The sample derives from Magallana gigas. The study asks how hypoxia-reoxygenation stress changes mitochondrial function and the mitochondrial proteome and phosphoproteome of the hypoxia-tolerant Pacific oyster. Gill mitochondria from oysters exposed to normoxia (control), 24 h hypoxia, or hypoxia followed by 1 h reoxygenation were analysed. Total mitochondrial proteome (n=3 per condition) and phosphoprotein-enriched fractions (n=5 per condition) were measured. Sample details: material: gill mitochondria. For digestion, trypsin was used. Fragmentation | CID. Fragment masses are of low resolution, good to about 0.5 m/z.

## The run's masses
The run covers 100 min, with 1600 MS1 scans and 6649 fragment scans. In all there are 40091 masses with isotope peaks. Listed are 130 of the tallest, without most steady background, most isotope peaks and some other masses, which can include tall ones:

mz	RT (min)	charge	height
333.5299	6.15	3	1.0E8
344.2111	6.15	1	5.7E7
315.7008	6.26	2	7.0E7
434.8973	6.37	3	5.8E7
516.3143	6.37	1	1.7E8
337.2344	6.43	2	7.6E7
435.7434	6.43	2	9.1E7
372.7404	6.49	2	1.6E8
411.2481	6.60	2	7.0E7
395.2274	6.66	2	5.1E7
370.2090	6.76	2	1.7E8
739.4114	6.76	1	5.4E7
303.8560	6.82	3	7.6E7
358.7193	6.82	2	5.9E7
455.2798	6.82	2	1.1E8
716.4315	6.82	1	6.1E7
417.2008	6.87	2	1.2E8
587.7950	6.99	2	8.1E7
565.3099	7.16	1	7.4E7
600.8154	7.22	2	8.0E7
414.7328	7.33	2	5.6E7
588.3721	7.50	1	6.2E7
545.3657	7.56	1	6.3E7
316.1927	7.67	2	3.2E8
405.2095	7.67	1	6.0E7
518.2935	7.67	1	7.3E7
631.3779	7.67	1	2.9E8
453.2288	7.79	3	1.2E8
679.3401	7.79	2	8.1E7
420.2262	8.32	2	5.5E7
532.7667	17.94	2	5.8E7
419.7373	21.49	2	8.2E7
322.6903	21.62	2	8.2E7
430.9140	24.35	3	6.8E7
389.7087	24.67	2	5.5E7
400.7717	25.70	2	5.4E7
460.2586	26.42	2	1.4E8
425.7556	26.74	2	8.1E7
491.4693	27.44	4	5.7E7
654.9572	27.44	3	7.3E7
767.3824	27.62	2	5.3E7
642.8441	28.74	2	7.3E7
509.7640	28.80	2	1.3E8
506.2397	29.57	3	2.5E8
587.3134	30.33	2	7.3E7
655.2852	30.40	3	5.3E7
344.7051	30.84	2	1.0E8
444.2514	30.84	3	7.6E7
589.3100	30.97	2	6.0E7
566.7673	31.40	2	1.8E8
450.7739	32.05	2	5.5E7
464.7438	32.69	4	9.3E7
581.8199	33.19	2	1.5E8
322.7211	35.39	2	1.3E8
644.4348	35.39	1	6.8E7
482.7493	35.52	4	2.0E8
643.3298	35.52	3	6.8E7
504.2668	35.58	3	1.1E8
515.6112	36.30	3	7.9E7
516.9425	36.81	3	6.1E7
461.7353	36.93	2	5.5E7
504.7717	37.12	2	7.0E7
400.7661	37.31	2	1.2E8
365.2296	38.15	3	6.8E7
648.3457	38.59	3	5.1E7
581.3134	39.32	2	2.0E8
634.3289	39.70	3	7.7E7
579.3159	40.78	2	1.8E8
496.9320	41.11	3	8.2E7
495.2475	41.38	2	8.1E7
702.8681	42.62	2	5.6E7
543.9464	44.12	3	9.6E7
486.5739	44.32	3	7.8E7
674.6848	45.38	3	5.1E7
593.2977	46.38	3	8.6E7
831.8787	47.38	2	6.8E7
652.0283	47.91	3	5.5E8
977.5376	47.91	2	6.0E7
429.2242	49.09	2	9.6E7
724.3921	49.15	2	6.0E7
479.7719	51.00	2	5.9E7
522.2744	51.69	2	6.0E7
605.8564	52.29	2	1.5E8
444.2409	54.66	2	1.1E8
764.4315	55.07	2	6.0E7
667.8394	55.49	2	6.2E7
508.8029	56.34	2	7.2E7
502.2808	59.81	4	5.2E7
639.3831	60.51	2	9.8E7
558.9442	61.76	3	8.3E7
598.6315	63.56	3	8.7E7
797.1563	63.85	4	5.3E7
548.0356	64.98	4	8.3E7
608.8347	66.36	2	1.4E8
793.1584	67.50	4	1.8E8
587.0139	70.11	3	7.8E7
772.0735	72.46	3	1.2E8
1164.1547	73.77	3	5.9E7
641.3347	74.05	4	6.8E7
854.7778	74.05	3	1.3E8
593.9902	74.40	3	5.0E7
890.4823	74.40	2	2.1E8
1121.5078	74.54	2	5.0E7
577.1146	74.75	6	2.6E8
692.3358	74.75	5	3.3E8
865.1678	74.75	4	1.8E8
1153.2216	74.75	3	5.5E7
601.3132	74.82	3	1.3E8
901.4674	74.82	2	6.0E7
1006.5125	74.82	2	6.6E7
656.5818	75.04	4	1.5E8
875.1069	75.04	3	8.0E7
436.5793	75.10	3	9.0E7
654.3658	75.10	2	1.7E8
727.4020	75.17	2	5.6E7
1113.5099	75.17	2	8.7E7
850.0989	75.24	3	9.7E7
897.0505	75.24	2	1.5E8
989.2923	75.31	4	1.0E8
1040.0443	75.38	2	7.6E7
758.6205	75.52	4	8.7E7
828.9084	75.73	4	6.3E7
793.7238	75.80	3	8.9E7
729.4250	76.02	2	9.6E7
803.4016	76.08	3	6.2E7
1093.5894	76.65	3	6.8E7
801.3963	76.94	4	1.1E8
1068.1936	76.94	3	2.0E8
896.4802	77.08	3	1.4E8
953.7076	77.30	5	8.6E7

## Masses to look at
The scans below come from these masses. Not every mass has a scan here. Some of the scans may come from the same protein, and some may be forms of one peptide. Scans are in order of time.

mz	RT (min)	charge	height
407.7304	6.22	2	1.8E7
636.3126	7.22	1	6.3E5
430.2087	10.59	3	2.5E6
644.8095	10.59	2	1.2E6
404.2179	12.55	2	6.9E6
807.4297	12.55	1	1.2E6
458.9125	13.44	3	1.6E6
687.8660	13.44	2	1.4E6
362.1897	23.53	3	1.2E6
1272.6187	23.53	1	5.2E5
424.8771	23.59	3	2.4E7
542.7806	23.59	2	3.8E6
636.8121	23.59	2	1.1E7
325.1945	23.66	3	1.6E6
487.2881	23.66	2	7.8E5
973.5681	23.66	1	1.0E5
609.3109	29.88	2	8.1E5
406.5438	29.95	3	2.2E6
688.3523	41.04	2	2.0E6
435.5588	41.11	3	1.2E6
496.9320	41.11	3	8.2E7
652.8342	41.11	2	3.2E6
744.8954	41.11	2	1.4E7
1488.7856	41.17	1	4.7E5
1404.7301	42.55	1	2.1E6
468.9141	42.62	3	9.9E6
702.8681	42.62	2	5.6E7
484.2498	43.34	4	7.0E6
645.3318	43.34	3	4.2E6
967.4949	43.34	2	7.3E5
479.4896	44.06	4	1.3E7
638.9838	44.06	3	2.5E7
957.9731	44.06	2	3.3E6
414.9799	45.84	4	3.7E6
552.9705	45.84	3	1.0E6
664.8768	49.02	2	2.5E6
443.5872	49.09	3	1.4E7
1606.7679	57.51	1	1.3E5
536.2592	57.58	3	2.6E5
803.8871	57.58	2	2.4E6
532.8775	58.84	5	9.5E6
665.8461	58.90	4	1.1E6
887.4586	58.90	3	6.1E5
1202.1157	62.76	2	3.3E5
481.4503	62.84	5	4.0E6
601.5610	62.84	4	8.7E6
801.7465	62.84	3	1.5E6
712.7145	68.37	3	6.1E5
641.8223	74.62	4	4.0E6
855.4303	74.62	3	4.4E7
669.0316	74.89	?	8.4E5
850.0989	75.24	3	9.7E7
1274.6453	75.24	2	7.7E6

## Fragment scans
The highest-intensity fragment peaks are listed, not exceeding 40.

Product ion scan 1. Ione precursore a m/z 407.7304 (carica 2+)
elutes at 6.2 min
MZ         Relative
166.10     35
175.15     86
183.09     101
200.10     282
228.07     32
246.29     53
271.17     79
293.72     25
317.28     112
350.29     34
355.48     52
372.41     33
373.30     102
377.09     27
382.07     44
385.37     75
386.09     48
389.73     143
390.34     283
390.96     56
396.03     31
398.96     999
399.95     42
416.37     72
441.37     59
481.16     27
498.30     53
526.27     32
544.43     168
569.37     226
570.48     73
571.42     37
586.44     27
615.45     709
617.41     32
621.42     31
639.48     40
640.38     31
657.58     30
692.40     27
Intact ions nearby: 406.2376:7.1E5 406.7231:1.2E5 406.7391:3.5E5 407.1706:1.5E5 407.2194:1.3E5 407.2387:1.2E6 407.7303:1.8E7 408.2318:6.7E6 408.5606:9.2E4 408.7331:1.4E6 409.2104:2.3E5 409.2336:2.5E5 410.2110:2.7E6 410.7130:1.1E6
Peak annotations: y1 = 175.15, y2 = 246.29, y3 = 317.28, y4 = 416.37, y5 = 544.43, y6 = 615.45, b2 = 200.10, b3 = 271.17, b5 = 498.30, b6 = 569.37, b2-NH3 = 183.09, precursor-H2O++ = 398.96, b6 13C = 570.48
Peptide call: AQAQVAAR [99%]

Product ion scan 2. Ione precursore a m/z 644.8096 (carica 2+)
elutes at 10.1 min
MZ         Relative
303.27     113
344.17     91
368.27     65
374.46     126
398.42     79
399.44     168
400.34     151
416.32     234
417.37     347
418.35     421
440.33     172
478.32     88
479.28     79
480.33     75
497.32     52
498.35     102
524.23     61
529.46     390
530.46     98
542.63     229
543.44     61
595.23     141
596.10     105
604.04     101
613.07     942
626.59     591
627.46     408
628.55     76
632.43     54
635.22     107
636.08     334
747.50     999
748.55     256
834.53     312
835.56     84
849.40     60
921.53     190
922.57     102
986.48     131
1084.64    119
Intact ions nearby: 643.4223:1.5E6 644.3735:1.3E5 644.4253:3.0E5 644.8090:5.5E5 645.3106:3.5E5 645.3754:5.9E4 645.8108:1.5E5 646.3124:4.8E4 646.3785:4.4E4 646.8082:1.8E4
Peak annotations: y3 = 303.27, y4 = 440.33, y7 = 747.50, y7++ = 374.46, y8 = 834.53, y9 = 921.53, y10 = 1084.64, b3 = 368.27, b8 = 849.40, b9 = 986.48, y6-H2O = 632.43, b5-H2O = 524.23, precursor-H2O++ = 636.08, y7 13C = 748.55, y8 13C = 835.56, y9 13C = 922.57
Peptide call: GM(+15.99)YSSPPIHGAR [99%]

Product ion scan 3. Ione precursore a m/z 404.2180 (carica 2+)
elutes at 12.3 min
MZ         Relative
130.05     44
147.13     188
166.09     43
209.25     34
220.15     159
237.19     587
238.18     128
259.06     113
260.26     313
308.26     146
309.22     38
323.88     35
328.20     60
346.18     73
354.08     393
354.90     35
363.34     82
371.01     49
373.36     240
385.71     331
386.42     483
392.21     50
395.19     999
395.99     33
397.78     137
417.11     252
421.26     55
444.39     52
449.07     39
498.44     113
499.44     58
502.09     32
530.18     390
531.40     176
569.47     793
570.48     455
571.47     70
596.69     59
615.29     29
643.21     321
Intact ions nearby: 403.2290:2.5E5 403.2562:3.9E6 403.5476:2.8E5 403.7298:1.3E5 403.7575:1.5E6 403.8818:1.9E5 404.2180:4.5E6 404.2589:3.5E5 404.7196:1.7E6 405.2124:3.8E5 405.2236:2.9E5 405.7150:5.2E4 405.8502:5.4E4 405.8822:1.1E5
Peak annotations: y1 = 147.13, y2 = 260.26, y3 = 373.36, y4 = 444.39, y1-NH3 = 130.05, b2-H2O = 259.06, b3-H2O = 346.18, b4-H2O = 417.11, b5-H2O = 530.18, precursor-H2O++ = 395.19
Peptide call: EM(+15.99)SALIK [95%]

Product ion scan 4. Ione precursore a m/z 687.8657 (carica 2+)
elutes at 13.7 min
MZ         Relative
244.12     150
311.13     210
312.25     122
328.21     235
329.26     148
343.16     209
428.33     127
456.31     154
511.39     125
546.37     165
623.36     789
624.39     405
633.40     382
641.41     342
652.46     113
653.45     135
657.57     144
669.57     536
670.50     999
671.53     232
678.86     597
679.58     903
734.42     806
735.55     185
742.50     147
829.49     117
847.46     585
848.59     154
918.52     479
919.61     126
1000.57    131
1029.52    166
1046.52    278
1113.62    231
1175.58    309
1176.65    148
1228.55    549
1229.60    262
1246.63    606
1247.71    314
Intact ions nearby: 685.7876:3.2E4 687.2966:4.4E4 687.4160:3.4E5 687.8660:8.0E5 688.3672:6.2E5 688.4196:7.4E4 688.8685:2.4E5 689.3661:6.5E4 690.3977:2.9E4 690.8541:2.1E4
Peak annotations: y5 = 546.37, y6 = 633.40, y7 = 734.42, y8 = 847.46, y9 = 918.52, y10 = 1046.52, y11 = 1175.58, y12 = 1246.63, b3 = 329.26, b6 = 641.41, b7 = 742.50, b8 = 829.49, b10 = 1000.57, b11 = 1113.62, b12 = 1228.55, y2-H2O = 244.12, y10-NH3 = 1029.52, b3-H2O = 311.13, b5-NH3 = 511.39, b6-H2O = 623.36, precursor-H2O++ = 678.86, b6-H2O 13C = 624.39, y7 13C = 735.55, y8 13C = 848.59, y9 13C = 919.61, y11 13C = 1176.65, y12 13C = 1247.71
Peptide call: KAEQALTSGNLDK [99%]

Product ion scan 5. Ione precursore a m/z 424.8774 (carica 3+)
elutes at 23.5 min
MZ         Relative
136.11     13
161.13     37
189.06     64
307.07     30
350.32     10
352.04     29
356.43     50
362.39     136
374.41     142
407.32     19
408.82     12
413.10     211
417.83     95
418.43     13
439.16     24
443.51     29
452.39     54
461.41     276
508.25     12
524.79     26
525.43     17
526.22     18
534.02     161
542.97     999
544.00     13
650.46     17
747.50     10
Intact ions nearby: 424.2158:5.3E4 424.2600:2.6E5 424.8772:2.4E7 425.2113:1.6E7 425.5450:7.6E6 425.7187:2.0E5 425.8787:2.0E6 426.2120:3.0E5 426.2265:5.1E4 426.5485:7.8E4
Relative to scan 2, the neutral mass is about 15.99 Da lighter. The peaks in common include that scan's y7 and y7++. Shifted by that mass: that scan's b3 to 352.04.
Peak annotations: y6 = 650.46, y7 = 747.50, y7++ = 374.41, y8++ = 417.83, y9++ = 461.41, y10++ = 542.97, y10+++ = 362.39, b2 = 189.06, b3 = 352.04, b4 = 439.16, b5 = 526.22, y9-H2O++ = 452.39, y10-H2O++ = 534.02, a2 = 161.13, imm(Y) = 136.11
Peptide call: GMYSSPPIHGAR [90%]

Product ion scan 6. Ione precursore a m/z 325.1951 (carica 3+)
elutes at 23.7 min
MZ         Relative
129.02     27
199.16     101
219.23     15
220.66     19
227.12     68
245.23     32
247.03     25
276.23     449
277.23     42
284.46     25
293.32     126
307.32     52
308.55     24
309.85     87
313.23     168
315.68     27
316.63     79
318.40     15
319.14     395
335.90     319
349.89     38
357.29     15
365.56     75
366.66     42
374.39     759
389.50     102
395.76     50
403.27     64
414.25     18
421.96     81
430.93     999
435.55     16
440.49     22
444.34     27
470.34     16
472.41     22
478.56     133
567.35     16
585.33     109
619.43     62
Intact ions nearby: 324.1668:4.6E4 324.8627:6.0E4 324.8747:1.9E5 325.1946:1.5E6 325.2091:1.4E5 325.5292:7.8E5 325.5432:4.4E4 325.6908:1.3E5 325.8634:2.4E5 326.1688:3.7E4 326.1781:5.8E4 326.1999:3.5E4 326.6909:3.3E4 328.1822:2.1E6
Peak annotations: y2 = 276.23, y3 = 389.50, y5 = 619.43, y6++ = 374.39, y7++ = 430.93, b4 = 470.34, b5 = 585.33, b5++ = 293.32, b6++ = 349.89, y7-H2O++ = 421.96, a2 = 199.16, precursor-H2O+++ = 319.14
Peptide call: LLKDDLTR [98%]

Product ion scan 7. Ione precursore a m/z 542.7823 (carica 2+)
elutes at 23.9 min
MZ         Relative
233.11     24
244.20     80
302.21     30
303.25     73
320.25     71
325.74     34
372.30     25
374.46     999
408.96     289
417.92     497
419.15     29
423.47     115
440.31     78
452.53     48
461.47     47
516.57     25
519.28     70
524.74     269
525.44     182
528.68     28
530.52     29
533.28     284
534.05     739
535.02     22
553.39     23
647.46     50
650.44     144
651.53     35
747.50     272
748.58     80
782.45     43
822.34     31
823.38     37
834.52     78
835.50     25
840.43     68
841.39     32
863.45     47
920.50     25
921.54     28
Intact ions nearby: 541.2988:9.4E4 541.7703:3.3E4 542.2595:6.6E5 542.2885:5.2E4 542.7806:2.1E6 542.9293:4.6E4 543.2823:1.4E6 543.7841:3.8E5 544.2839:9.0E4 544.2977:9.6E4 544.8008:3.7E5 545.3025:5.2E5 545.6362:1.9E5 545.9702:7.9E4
Against scan 5, the neutral mass is about 188.06 Da lighter. The two peak together, so the shorter may have broken off the longer in the ion source. Recurring here: scan 5's y6, y7, y7++, y8++ and y9++.
Peak annotations: y3 = 303.25, y4 = 440.31, y5 = 553.39, y6 = 650.44, y6++ = 325.74, y7 = 747.50, y7++ = 374.46, y8 = 834.52, y8++ = 417.92, y9 = 921.54, y9++ = 461.47, b7 = 782.45, y8-H2O++ = 408.96, b2-H2O = 233.11, b3-H2O = 320.25, precursor-H2O++ = 534.05, y6 13C = 651.53, y7 13C = 748.58, y8 13C = 835.50
Peptide call: YSSPPIHGAR [99%]

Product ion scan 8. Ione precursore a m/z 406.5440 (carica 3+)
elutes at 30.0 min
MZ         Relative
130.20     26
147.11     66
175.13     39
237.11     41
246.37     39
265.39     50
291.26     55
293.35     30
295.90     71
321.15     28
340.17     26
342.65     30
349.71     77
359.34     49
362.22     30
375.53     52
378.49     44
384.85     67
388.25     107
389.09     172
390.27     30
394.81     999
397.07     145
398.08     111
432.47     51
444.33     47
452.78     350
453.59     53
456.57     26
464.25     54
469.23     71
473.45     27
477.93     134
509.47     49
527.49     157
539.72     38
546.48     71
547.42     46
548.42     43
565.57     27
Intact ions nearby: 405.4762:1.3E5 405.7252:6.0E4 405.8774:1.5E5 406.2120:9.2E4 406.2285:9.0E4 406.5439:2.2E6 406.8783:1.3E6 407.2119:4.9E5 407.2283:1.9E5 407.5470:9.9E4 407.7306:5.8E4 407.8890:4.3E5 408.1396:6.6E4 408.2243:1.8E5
Peak annotations: y1 = 147.11, y2 = 246.37, y3 = 432.47, y4 = 546.48, y6++ = 389.09, y7++ = 452.78, b8-H2O++ = 477.93, b9-H2O++ = 527.49
Peptide call: EAIKDDNWVK [90%]

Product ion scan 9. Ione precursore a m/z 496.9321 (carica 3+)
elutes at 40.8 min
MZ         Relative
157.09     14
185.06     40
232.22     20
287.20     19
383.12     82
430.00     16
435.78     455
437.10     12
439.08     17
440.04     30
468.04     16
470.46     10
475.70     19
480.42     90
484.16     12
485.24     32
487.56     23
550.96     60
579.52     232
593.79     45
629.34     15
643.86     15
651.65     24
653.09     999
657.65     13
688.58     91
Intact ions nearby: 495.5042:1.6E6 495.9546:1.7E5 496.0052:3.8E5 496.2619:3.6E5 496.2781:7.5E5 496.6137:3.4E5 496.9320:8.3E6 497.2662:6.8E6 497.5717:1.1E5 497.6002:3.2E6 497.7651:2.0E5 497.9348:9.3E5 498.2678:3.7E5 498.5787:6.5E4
Peak annotations: y10++ = 550.96, y11++ = 579.52, y12++ = 653.09, y12+++ = 435.78, y13++ = 688.58, b2 = 185.06
Peptide call: LAFGDNSPVIKDGR [99%]

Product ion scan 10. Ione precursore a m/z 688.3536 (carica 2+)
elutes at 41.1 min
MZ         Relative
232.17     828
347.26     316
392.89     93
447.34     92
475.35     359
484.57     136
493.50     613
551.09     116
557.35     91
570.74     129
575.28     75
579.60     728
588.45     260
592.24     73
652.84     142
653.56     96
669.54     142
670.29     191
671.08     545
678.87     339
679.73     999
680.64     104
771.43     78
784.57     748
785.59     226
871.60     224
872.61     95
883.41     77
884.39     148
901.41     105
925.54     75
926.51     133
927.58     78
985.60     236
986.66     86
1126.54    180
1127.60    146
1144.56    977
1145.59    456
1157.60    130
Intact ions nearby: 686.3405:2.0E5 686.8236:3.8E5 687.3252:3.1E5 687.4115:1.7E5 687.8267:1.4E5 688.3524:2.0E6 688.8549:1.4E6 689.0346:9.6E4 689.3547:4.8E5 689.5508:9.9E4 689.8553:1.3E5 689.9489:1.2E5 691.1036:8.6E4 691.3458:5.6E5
Compared with scan 9, this peptide measures about 113.08 Da lighter. Shared peaks include scan 9's y10++, y11++ and y12++.
Peak annotations: y2 = 232.17, y3 = 347.26, y4 = 475.35, y5 = 588.45, y7 = 784.57, y7++ = 392.89, y8 = 871.60, y9 = 985.60, y9++ = 493.50, y10++ = 551.09, y11 = 1157.60, y11++ = 579.60, y12++ = 652.84, b6 = 592.24, b9 = 901.41, b11 = 1144.56, y6-H2O = 669.54, y9-H2O++ = 484.57, b6-NH3 = 575.28, b8-NH3 = 771.43, b9-H2O = 883.41, b11-H2O = 1126.54, precursor-H2O++ = 679.73, y7 13C = 785.59, y8 13C = 872.61, y9 13C = 986.66, b11 13C = 1145.59
Peptide call: AFGDNSPVIKDGR [99%]

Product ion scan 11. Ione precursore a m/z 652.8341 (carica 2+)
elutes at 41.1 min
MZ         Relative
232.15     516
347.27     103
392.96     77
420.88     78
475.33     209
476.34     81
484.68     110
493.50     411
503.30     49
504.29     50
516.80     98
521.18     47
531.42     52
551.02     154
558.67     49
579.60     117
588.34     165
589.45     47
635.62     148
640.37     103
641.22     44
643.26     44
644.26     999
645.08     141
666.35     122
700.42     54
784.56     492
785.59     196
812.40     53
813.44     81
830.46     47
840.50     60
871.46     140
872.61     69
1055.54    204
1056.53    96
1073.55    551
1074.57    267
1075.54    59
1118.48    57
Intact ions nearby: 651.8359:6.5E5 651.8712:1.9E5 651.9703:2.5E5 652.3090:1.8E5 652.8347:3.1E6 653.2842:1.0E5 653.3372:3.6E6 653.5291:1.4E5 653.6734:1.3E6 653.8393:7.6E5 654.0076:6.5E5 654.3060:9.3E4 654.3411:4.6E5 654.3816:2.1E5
Compared with scan 10, the neutral mass is about 71.04 Da lighter. The peaks in common include scan 10's y4, y5, y7, y7++, y8, y9++, y10++ and y11++. Shifted by that mass: that scan's b6 to 521.18 (b5 here), b9 to 830.46 (b8 here), b11 to 1073.55 (b10 here).
Peak annotations: y2 = 232.15, y3 = 347.27, y4 = 475.33, y5 = 588.34, y7 = 784.56, y7++ = 392.96, y8 = 871.46, y9++ = 493.50, y10++ = 551.02, y11++ = 579.60, b5 = 521.18, b8 = 830.46, b10 = 1073.55, b5-H2O = 503.30, b5-NH3 = 504.29, b7-NH3 = 700.42, b8-H2O = 812.40, b8-NH3 = 813.44, b10-H2O = 1055.54, precursor-H2O++ = 644.26, y4 13C = 476.34, y5 13C = 589.45, y7 13C = 785.59, y8 13C = 872.61, b10 13C = 1074.57
Peptide call: FGDNSPVIKDGR [99%]

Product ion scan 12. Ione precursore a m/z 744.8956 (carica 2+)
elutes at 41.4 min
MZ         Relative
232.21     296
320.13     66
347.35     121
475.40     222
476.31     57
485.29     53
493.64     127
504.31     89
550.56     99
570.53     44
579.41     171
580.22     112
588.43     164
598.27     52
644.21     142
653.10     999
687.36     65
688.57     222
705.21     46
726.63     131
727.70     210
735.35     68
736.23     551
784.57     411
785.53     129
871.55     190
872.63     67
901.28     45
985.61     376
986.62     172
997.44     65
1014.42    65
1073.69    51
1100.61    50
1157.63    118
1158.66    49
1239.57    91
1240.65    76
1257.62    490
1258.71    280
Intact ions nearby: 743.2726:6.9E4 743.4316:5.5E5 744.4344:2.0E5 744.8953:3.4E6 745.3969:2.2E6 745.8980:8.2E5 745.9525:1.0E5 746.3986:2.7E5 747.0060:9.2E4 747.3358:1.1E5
Same neutral mass as scan 9, at another charge. Recurring here: that scan's y11++, y12++ and y13++.
Peak annotations: y2 = 232.21, y3 = 347.35, y4 = 475.40, y5 = 588.43, y7 = 784.57, y8 = 871.55, y9 = 985.61, y9++ = 493.64, y10 = 1100.61, y11 = 1157.63, y11++ = 579.41, y12++ = 653.10, y13++ = 688.57, b5 = 504.31, b12 = 1257.62, b10-NH3 = 997.44, precursor-H2O++ = 736.23, y7 13C = 785.53, y8 13C = 872.63, y9 13C = 986.62, y11 13C = 1158.66, b12 13C = 1258.71
Peptide call: LAFGDNSPVIKDGR [99%]

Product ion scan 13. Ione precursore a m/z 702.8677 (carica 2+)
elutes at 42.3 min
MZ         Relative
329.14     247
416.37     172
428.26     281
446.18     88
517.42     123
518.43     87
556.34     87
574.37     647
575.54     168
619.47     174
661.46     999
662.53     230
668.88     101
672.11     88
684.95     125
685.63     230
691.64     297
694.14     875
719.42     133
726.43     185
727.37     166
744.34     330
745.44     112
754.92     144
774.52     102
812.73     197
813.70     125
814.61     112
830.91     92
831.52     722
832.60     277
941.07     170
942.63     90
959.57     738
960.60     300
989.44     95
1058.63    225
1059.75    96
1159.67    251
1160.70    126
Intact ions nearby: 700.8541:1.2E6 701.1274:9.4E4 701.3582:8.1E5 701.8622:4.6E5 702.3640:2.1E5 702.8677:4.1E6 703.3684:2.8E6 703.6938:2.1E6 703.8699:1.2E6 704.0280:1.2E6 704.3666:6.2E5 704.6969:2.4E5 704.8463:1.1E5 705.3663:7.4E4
Peak annotations: y4 = 416.37, y5 = 517.42, y6 = 574.37, y7 = 661.46, y8 = 774.52, y9 = 831.52, y10 = 959.57, y11 = 1058.63, y12 = 1159.67, b4 = 446.18, b7 = 744.34, b10 = 989.44, b3-H2O = 329.14, b4-H2O = 428.26, b7-H2O = 726.43, b5-H2O or y6-H2O = 556.34, precursor-H2O++ = 694.14, y6 13C = 575.54, y7 13C = 662.53, b7 13C = 745.44, y9 13C = 832.60, y10 13C = 960.60, y11 13C = 1059.75, y12 13C = 1160.70
Peptide call: NMTVQGISGTGALR [99%]

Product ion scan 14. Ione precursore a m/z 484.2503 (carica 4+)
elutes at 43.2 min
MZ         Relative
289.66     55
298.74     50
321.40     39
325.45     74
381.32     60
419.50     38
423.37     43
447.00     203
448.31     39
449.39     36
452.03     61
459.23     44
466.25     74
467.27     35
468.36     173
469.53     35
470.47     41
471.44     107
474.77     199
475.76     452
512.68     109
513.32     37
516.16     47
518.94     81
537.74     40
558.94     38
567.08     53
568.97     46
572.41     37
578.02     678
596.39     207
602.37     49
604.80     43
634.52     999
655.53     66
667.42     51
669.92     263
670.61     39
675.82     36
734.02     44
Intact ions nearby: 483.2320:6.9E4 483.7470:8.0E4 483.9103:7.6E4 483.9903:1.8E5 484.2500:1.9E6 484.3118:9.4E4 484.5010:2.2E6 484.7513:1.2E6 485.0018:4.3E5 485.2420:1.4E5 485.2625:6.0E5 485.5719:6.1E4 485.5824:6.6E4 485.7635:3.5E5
Peak annotations: y3 = 381.32, y4 = 468.36, y5 = 596.39, y6 = 667.42, y9++ = 475.76, b10++ = 578.02, b11++ = 634.52, b12++ = 669.92, b12+++ = 447.00, b13++ = 734.02, b14+++ = 518.94, y4 13C = 469.53
Peptide call: RFIEDGHEVALAQSYAK [90%]

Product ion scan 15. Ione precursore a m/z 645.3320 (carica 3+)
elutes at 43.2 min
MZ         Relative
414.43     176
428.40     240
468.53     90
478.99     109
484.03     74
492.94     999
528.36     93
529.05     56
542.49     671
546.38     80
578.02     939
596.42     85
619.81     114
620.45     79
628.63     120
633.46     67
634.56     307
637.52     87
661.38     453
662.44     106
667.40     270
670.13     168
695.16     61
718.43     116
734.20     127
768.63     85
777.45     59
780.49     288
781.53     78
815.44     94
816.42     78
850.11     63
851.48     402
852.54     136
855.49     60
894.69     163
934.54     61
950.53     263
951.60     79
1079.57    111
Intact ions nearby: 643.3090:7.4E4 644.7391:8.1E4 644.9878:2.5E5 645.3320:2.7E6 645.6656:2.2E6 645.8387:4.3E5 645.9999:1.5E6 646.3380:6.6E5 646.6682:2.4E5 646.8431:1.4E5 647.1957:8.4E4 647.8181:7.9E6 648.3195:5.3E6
Same neutral mass as scan 14, in a different charge state and at about the same time. Recurring here: scan 14's b10++, b11++, b12++, b13++, y5 and y6.
Peak annotations: y5 = 596.42, y6 = 667.40, y7 = 780.49, y8 = 851.48, y9 = 950.53, y10 = 1079.57, y12++ = 637.52, y13++ = 695.16, b4 = 546.38, b5 = 661.38, b6 = 718.43, b7 = 855.49, b7++ = 428.40, b8++ = 492.94, b9++ = 542.49, b10++ = 578.02, b11++ = 634.56, b12++ = 670.13, b13++ = 734.20, b14++ = 777.45, b16++ = 894.69, b4-H2O = 528.36, b14-H2O++ = 768.63, b15-H2O++ = 850.11, a5 = 633.46, b5 13C = 662.44, y7 13C = 781.53, y8 13C = 852.54, y9 13C = 951.60
Peptide call: RFIEDGHEVALAQSYAK [99%]

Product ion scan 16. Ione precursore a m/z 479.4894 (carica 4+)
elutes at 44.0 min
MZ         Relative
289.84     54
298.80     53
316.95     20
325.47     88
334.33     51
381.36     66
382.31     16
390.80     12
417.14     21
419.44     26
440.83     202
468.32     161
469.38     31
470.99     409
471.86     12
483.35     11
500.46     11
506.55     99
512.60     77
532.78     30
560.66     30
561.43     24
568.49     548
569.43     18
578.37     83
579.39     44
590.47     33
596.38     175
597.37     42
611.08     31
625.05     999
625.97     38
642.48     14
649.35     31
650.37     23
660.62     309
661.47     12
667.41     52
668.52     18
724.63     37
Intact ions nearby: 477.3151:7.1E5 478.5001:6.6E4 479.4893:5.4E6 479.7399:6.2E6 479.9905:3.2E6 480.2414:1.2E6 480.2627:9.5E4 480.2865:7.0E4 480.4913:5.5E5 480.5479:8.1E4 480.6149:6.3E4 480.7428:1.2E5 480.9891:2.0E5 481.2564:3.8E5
Peak annotations: y3 = 381.36, y4 = 468.32, y5 = 596.38, y6 = 667.41, b9++ = 532.78, b10++ = 568.49, b11++ = 625.05, b12++ = 660.62, b12+++ = 440.83, b13++ = 724.63, y5-H2O = 578.37, y6-H2O = 649.35, b14-H2O+++ or y14+++ = 506.55, y3 13C = 382.31, y4 13C = 469.38, y5 13C = 597.37, y6 13C = 668.52
Peptide call: HFIEDGHEVALAQSYAK [99%]

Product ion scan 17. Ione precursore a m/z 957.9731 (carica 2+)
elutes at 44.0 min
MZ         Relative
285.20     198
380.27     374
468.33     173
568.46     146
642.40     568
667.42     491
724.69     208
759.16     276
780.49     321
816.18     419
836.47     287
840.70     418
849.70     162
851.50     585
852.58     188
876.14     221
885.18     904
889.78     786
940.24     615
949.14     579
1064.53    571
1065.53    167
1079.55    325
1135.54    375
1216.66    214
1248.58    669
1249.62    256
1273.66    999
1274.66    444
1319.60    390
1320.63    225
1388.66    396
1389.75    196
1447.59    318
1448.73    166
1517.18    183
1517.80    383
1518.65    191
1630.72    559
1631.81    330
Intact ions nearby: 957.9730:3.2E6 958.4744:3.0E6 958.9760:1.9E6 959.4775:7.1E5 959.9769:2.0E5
Same neutral mass as scan 16, in a different charge state and at about the same time. Shared peaks include scan 16's b10++, b13++, y4 and y6.
Peak annotations: y4 = 468.33, y6 = 667.42, y7 = 780.49, y8 = 851.50, y10 = 1079.55, y11 = 1216.66, y12 = 1273.66, y13 = 1388.66, y14 = 1517.80, y15 = 1630.72, y15++ = 816.18, y16++ = 889.78, b2 = 285.20, b5 = 642.40, b7 = 836.47, b9 = 1064.53, b10 = 1135.54, b10++ = 568.46, b11 = 1248.58, b12 = 1319.60, b13 = 1447.59, b13++ = 724.69, b15++ = 849.70, b16++ = 885.18, b3-H2O = 380.27, b16-H2O++ = 876.14, precursor-H2O++ = 949.14, y8 13C = 852.58, b9 13C = 1065.53, b11 13C = 1249.62, y12 13C = 1274.66, b12 13C = 1320.63, y13 13C = 1389.75, b13 13C = 1448.73, y14 13C = 1518.65, y15 13C = 1631.81
Peptide call: HFIEDGHEVALAQSYAK [99%]

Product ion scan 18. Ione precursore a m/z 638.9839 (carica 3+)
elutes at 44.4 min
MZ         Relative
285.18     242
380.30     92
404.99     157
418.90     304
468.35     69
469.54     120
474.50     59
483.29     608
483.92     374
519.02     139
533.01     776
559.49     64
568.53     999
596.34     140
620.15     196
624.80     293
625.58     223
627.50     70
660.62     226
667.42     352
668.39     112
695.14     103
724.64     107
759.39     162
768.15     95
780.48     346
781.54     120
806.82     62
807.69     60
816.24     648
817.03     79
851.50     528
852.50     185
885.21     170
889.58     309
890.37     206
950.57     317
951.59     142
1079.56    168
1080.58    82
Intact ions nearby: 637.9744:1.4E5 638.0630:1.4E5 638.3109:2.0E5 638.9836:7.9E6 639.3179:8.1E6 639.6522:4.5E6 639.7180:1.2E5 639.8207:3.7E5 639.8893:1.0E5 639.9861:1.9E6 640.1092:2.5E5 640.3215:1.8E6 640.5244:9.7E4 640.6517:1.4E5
The same neutral mass as scan 16, at another charge and at about the same time. Recurring here: scan 16's b9++, b10++, b11++, b12++, b13++, y4, y5 and y6.
Peak annotations: y4 = 468.35, y5 = 596.34, y6 = 667.42, y7 = 780.48, y8 = 851.50, y9 = 950.57, y10 = 1079.56, y13++ = 695.14, y15++ = 816.24, y16++ = 889.58, b2 = 285.18, b7++ = 418.90, b8++ = 483.29, b9++ = 533.01, b10++ = 568.53, b11++ = 624.80, b12++ = 660.62, b13++ = 724.64, b14++ = 768.15, b16++ = 885.21, y15-H2O++ = 806.82, b3-H2O = 380.30, b8-H2O++ = 474.50, b10-H2O++ = 559.49, y6 13C = 668.39, y7 13C = 781.54, y8 13C = 852.50, y9 13C = 951.59, y10 13C = 1080.58
Peptide call: HFIEDGHEVALAQSYAK [99%]

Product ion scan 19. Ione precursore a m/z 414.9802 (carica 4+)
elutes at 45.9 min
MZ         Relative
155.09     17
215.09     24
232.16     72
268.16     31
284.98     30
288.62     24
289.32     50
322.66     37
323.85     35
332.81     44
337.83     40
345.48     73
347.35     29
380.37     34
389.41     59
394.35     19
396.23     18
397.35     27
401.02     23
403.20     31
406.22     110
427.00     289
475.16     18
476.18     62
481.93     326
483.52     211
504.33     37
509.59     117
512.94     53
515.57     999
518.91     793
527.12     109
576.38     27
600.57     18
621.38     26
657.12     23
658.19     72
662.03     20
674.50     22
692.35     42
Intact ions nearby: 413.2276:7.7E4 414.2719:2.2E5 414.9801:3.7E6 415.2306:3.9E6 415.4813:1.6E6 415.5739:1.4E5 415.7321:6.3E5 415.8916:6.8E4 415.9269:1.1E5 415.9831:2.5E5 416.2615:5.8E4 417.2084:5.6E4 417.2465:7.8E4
Peak annotations: y2 = 232.16, y5 = 576.38, y7++ = 427.00, y8++ = 483.52, y9++ = 527.12, y12+++ = 481.93, y13+++ = 515.57, b6 = 692.35, b7++ = 403.20
Peptide call: LTKDFSIYLTKDGR [99%]

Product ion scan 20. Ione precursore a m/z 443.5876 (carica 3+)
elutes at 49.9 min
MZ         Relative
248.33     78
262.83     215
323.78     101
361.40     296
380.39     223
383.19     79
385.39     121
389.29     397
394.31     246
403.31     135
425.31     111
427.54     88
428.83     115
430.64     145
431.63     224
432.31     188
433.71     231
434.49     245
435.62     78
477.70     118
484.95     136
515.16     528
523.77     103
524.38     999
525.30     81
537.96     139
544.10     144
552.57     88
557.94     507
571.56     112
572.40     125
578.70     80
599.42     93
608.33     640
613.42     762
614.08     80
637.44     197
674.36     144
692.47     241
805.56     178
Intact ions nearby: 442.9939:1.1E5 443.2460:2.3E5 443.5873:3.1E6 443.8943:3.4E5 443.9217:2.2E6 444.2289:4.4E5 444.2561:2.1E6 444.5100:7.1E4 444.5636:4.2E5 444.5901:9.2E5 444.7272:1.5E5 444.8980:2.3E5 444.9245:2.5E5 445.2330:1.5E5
Against scan 19, this peptide measures about 328.15 Da lighter. The peaks in common include that scan's b6 and b7++. Shifted by that mass, divided by the ion's charge: that scan's y5 to 248.33 (y2 here), y7++ to 262.83 (y4++ here).
Peak annotations: y2 = 248.33, y3 = 361.40, y4 = 524.38, y4++ = 262.83, y5 = 637.44, y9++ = 557.94, y10++ = 608.33, b6 = 692.47, b7 = 805.56, b7++ = 403.31, b7-H2O++ = 394.31, b8++ or y8-H2O++ = 484.95, y4 13C = 525.30
Peptide call: LTKDFSIYLTK [99%]

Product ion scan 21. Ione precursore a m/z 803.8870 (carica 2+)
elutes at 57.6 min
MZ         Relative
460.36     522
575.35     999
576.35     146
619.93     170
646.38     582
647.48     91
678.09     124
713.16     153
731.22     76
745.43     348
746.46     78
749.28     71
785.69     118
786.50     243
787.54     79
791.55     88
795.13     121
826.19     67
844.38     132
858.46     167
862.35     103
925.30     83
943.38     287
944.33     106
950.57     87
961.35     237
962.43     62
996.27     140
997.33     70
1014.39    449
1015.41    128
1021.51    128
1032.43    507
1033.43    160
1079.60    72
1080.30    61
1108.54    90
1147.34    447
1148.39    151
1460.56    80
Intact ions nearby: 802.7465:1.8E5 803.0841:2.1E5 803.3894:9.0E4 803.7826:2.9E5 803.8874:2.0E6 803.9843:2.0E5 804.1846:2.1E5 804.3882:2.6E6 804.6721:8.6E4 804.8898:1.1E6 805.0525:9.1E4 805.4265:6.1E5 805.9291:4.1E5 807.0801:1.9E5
Peak annotations: y4 = 460.36, y5 = 575.35, y6 = 646.38, y7 = 745.43, y8 = 858.46, y9 = 1021.51, y10 = 1108.54, b6 = 749.28, b7 = 862.35, b8 = 961.35, b9 = 1032.43, b10 = 1147.34, b13 = 1460.56, b6-H2O = 731.22, b7-H2O = 844.38, b8-H2O = 943.38, b9-H2O = 1014.39, precursor-H2O++ = 795.13, y5 13C = 576.35, y6 13C = 647.48, y7 13C = 746.46, b8-H2O 13C = 944.33, b8 13C = 962.43, b9-H2O 13C = 1015.41, b9 13C = 1033.43, b10 13C = 1148.39
Peptide call: SFTYSYLVADPDTK [99%]

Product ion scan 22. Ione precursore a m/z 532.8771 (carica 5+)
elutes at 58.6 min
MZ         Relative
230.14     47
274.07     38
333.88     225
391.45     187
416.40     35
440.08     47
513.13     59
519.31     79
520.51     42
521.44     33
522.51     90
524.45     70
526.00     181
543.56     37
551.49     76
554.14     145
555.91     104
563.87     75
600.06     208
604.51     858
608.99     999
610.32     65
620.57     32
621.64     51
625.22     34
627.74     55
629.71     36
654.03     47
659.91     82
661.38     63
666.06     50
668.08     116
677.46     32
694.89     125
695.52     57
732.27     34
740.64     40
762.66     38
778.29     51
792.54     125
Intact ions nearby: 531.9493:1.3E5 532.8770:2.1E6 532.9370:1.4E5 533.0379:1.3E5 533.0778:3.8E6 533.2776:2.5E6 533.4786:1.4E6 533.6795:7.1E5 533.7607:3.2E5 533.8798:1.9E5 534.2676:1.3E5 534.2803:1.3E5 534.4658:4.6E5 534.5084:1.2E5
Peak annotations: y4 = 519.31, y5++ = 333.88, y6++ = 391.45, y9++ = 554.14, y11++ = 668.08, y13+++ = 526.00, y17+++ = 694.89, b2 = 230.14, b10++ = 600.06
Peptide call: TKPDHTYEIIKDLPIDDFSREK [99%]

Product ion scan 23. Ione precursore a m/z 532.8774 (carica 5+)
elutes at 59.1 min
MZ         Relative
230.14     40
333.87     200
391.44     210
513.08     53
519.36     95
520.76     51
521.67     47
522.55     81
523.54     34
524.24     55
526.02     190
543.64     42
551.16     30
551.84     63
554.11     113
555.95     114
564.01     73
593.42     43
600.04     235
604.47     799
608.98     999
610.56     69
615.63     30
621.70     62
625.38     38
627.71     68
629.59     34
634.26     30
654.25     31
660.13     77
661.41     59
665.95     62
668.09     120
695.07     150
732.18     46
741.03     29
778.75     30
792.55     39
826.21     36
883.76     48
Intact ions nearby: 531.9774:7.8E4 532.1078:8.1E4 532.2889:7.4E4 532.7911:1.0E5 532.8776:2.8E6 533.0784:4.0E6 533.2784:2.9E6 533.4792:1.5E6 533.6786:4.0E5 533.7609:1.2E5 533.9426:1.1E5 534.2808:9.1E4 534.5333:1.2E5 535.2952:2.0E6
Same precursor as scan 22. Recurring here: scan 22's b10++, y4, y5++, y6++, y9++, y11++, y13+++ and y17+++.
Peak annotations: y4 = 519.36, y5++ = 333.87, y6++ = 391.44, y9++ = 554.11, y11++ = 668.09, y12++ = 732.18, y13+++ = 526.02, y17+++ = 695.07, b2 = 230.14, b10++ = 600.04
Peptide call: TKPDHTYEIIKDLPIDDFSREK [99%]

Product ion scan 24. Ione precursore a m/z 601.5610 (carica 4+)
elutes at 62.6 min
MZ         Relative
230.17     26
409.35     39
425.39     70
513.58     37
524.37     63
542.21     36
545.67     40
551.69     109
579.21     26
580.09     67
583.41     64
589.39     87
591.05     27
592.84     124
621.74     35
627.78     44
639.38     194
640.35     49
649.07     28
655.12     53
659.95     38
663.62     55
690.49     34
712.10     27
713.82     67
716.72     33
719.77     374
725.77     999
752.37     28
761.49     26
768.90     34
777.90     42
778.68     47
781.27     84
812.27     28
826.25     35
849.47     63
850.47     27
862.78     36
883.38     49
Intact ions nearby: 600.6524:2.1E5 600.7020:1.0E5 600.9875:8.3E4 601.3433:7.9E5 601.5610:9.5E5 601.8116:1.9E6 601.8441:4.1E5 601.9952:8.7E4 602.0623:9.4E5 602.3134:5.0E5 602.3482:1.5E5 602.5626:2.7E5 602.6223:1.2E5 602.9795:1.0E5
Peak annotations: y3 = 409.35, y4 = 524.37, y5 = 639.38, y6 = 752.37, y7 = 849.47, y12++ = 716.72, y13++ = 781.27, y14++ = 862.78, y18+++ = 725.77, b2 = 230.17, b14+++ = 551.69, b15+++ = 589.39, y18-H2O+++ = 719.77, y5 13C = 640.35, y7 13C = 850.47
Peptide call: TKPDHTYEIIKDLPIDDFSR [99%]

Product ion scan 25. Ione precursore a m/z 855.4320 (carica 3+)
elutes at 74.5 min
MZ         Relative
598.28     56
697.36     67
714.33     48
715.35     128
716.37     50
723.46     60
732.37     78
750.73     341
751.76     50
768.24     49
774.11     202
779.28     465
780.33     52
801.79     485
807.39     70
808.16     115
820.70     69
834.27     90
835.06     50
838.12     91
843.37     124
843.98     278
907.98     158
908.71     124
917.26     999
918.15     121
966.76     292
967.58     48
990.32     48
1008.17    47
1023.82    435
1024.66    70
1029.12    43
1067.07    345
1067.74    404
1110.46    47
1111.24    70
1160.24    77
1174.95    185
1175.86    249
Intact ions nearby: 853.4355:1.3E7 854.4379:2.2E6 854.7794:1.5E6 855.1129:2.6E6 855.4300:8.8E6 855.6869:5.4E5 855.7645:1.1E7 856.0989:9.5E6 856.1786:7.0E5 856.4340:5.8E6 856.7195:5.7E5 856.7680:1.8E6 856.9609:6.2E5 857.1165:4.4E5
Peak annotations: y14++ = 750.73, y15++ = 779.28, y17++ = 917.26, y18++ = 966.76, y19++ = 1023.82, y20++ = 1067.07, y21++ = 1160.24, y21+++ = 774.11, b7 = 732.37, y17-H2O++ = 907.98, b7-NH3 = 715.35, b9-H2O = 990.32, b8-H2O or y16-H2O++ = 843.37, b7-NH3 13C = 716.37
Peptide call: GSTWSNVEM(+15.99)GPPDAILGITEAFKK [90%]

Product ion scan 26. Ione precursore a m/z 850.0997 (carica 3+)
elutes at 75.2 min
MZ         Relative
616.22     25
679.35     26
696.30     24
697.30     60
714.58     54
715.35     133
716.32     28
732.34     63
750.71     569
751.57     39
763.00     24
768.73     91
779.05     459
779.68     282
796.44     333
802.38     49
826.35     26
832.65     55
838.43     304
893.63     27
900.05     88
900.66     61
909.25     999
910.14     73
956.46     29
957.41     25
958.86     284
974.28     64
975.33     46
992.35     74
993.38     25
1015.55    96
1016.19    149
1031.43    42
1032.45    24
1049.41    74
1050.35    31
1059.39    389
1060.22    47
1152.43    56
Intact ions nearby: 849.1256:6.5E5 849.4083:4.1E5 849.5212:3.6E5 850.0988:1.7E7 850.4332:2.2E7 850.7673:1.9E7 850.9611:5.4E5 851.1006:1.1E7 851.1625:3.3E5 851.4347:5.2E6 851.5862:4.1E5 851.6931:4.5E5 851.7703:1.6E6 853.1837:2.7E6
Against scan 25, the neutral mass is about 16.00 Da lighter. The peaks in common include that scan's b7, y14++ and y15++. Moved by the same mass, divided by the ion's charge: scan 25's y17++ to 909.25, y18++ to 958.86, y19++ to 1015.55, y20++ to 1059.39, y21+++ to 768.73.
Peak annotations: y8 = 893.63, y14++ = 750.71, y15++ = 779.05, y17++ = 909.25, y18++ = 958.86, y19++ = 1015.55, y20++ = 1059.39, y21+++ = 768.73, b7 = 732.34, b9 = 992.35, b10 = 1049.41, y17-H2O++ = 900.05, b6-NH3 = 616.22, b10-H2O = 1031.43, b14++ or b7-NH3 = 715.35, b9 13C = 993.38, b10 13C = 1050.35
Peptide call: GSTWSNVEMGPPDAILGITEAFKK [90%]

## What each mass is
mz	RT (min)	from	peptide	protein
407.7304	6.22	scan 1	AQAQVAAR	Malate dehydrogenase (K1PU26)
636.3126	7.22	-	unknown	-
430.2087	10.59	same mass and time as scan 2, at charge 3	GM(+15.99)YSSPPIHGAR	Aspartate aminotransferase (A0A8W8JXT7)
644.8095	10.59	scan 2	GM(+15.99)YSSPPIHGAR	Aspartate aminotransferase (A0A8W8JXT7)
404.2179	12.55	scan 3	EM(+15.99)SALIK	Aspartate aminotransferase (A0A8W8JXT7)
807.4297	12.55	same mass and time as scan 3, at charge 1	EM(+15.99)SALIK	Aspartate aminotransferase (A0A8W8JXT7)
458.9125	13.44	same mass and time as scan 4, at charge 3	KAEQALTSGNLDK	Aspartate aminotransferase (A0A8W8JXT7)
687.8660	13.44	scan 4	KAEQALTSGNLDK	Aspartate aminotransferase (A0A8W8JXT7)
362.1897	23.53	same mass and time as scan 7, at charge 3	YSSPPIHGAR	Aspartate aminotransferase (A0A8W8JXT7)
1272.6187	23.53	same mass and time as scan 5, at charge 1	GMYSSPPIHGAR	Aspartate aminotransferase (A0A8W8JXT7)
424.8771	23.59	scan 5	GMYSSPPIHGAR	Aspartate aminotransferase (A0A8W8JXT7)
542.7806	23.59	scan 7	YSSPPIHGAR	Aspartate aminotransferase (A0A8W8JXT7)
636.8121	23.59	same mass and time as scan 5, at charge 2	GMYSSPPIHGAR	Aspartate aminotransferase (A0A8W8JXT7)
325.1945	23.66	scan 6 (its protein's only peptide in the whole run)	LLKDDLTR	carbonic anhydrase (K1RCM3) (rests on one peptide)
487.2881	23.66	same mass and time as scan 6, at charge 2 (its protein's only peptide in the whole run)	LLKDDLTR	carbonic anhydrase (K1RCM3) (rests on one peptide)
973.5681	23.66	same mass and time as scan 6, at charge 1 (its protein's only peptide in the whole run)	LLKDDLTR	carbonic anhydrase (K1RCM3) (rests on one peptide)
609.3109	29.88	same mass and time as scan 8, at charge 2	EAIKDDNWVK	Malate dehydrogenase (K1PU26)
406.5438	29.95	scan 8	EAIKDDNWVK	Malate dehydrogenase (K1PU26)
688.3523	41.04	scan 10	AFGDNSPVIKDGR	Aspartate aminotransferase (A0A8W8JXT7)
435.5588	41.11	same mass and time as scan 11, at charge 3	FGDNSPVIKDGR	Aspartate aminotransferase (A0A8W8JXT7)
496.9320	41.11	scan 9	LAFGDNSPVIKDGR	Aspartate aminotransferase (A0A8W8JXT7)
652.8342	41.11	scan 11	FGDNSPVIKDGR	Aspartate aminotransferase (A0A8W8JXT7)
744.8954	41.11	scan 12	LAFGDNSPVIKDGR	Aspartate aminotransferase (A0A8W8JXT7)
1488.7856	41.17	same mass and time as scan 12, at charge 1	LAFGDNSPVIKDGR	Aspartate aminotransferase (A0A8W8JXT7)
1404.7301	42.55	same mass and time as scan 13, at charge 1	NMTVQGISGTGALR	Aspartate aminotransferase (A0A8W8JXT7)
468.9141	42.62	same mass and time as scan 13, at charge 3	NMTVQGISGTGALR	Aspartate aminotransferase (A0A8W8JXT7)
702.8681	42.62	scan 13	NMTVQGISGTGALR	Aspartate aminotransferase (A0A8W8JXT7)
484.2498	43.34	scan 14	RFIEDGHEVALAQSYAK	Aspartate aminotransferase (A0A8W8JXT7)
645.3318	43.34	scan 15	RFIEDGHEVALAQSYAK	Aspartate aminotransferase (A0A8W8JXT7)
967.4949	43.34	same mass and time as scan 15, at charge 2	RFIEDGHEVALAQSYAK	Aspartate aminotransferase (A0A8W8JXT7)
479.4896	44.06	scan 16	HFIEDGHEVALAQSYAK	a variant or close relative of Aspartate aminotransferase (A0A8W8JXT7)
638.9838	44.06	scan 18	HFIEDGHEVALAQSYAK	a variant or close relative of Aspartate aminotransferase (A0A8W8JXT7)
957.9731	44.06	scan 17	HFIEDGHEVALAQSYAK	a variant or close relative of Aspartate aminotransferase (A0A8W8JXT7)
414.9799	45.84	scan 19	LTKDFSIYLTKDGR	Aspartate aminotransferase (A0A8W8JXT7)
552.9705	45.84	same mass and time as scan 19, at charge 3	LTKDFSIYLTKDGR	Aspartate aminotransferase (A0A8W8JXT7)
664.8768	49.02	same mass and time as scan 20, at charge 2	LTKDFSIYLTK	Aspartate aminotransferase (A0A8W8JXT7)
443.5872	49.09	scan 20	LTKDFSIYLTK	Aspartate aminotransferase (A0A8W8JXT7)
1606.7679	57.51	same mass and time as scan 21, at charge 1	SFTYSYLVADPDTK	Persulfide dioxygenase ETHE1, mitochondrial (K1PVX0)
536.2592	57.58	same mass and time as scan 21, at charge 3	SFTYSYLVADPDTK	Persulfide dioxygenase ETHE1, mitochondrial (K1PVX0)
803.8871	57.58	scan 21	SFTYSYLVADPDTK	Persulfide dioxygenase ETHE1, mitochondrial (K1PVX0)
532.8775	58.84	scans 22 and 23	TKPDHTYEIIKDLPIDDFSREK	Malate dehydrogenase (K1PU26)
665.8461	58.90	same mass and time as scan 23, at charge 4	TKPDHTYEIIKDLPIDDFSREK	Malate dehydrogenase (K1PU26)
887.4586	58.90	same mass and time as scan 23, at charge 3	TKPDHTYEIIKDLPIDDFSREK	Malate dehydrogenase (K1PU26)
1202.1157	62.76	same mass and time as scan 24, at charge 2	TKPDHTYEIIKDLPIDDFSR	Malate dehydrogenase (K1PU26)
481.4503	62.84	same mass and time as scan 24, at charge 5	TKPDHTYEIIKDLPIDDFSR	Malate dehydrogenase (K1PU26)
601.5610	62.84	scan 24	TKPDHTYEIIKDLPIDDFSR	Malate dehydrogenase (K1PU26)
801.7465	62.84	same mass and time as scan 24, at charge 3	TKPDHTYEIIKDLPIDDFSR	Malate dehydrogenase (K1PU26)
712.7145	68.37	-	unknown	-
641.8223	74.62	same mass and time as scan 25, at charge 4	GSTWSNVEM(+15.99)GPPDAILGITEAFKK	Aspartate aminotransferase (A0A8W8JXT7)
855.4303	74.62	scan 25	GSTWSNVEM(+15.99)GPPDAILGITEAFKK	Aspartate aminotransferase (A0A8W8JXT7)
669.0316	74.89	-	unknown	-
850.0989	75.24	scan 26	GSTWSNVEMGPPDAILGITEAFKK	Aspartate aminotransferase (A0A8W8JXT7)
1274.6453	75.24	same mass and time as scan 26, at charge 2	GSTWSNVEMGPPDAILGITEAFKK	Aspartate aminotransferase (A0A8W8JXT7)

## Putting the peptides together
- Scans 1, 8, 22, 23 and 24: 4 peptides of Malate dehydrogenase (CGI_10015642, K1PU26, Magallana gigas). These scans cover residues 161-168, 209-218 and 289-310 of its 331 residues.
- Scans 2, 3, 4, 5, 7, 9, 10, 11, 12, 13, 14, 15, 16, 17, 18, 19, 20, 25 and 26: 13 peptides of Aspartate aminotransferase (A0A8W8JXT7, Magallana gigas) or of its close relatives.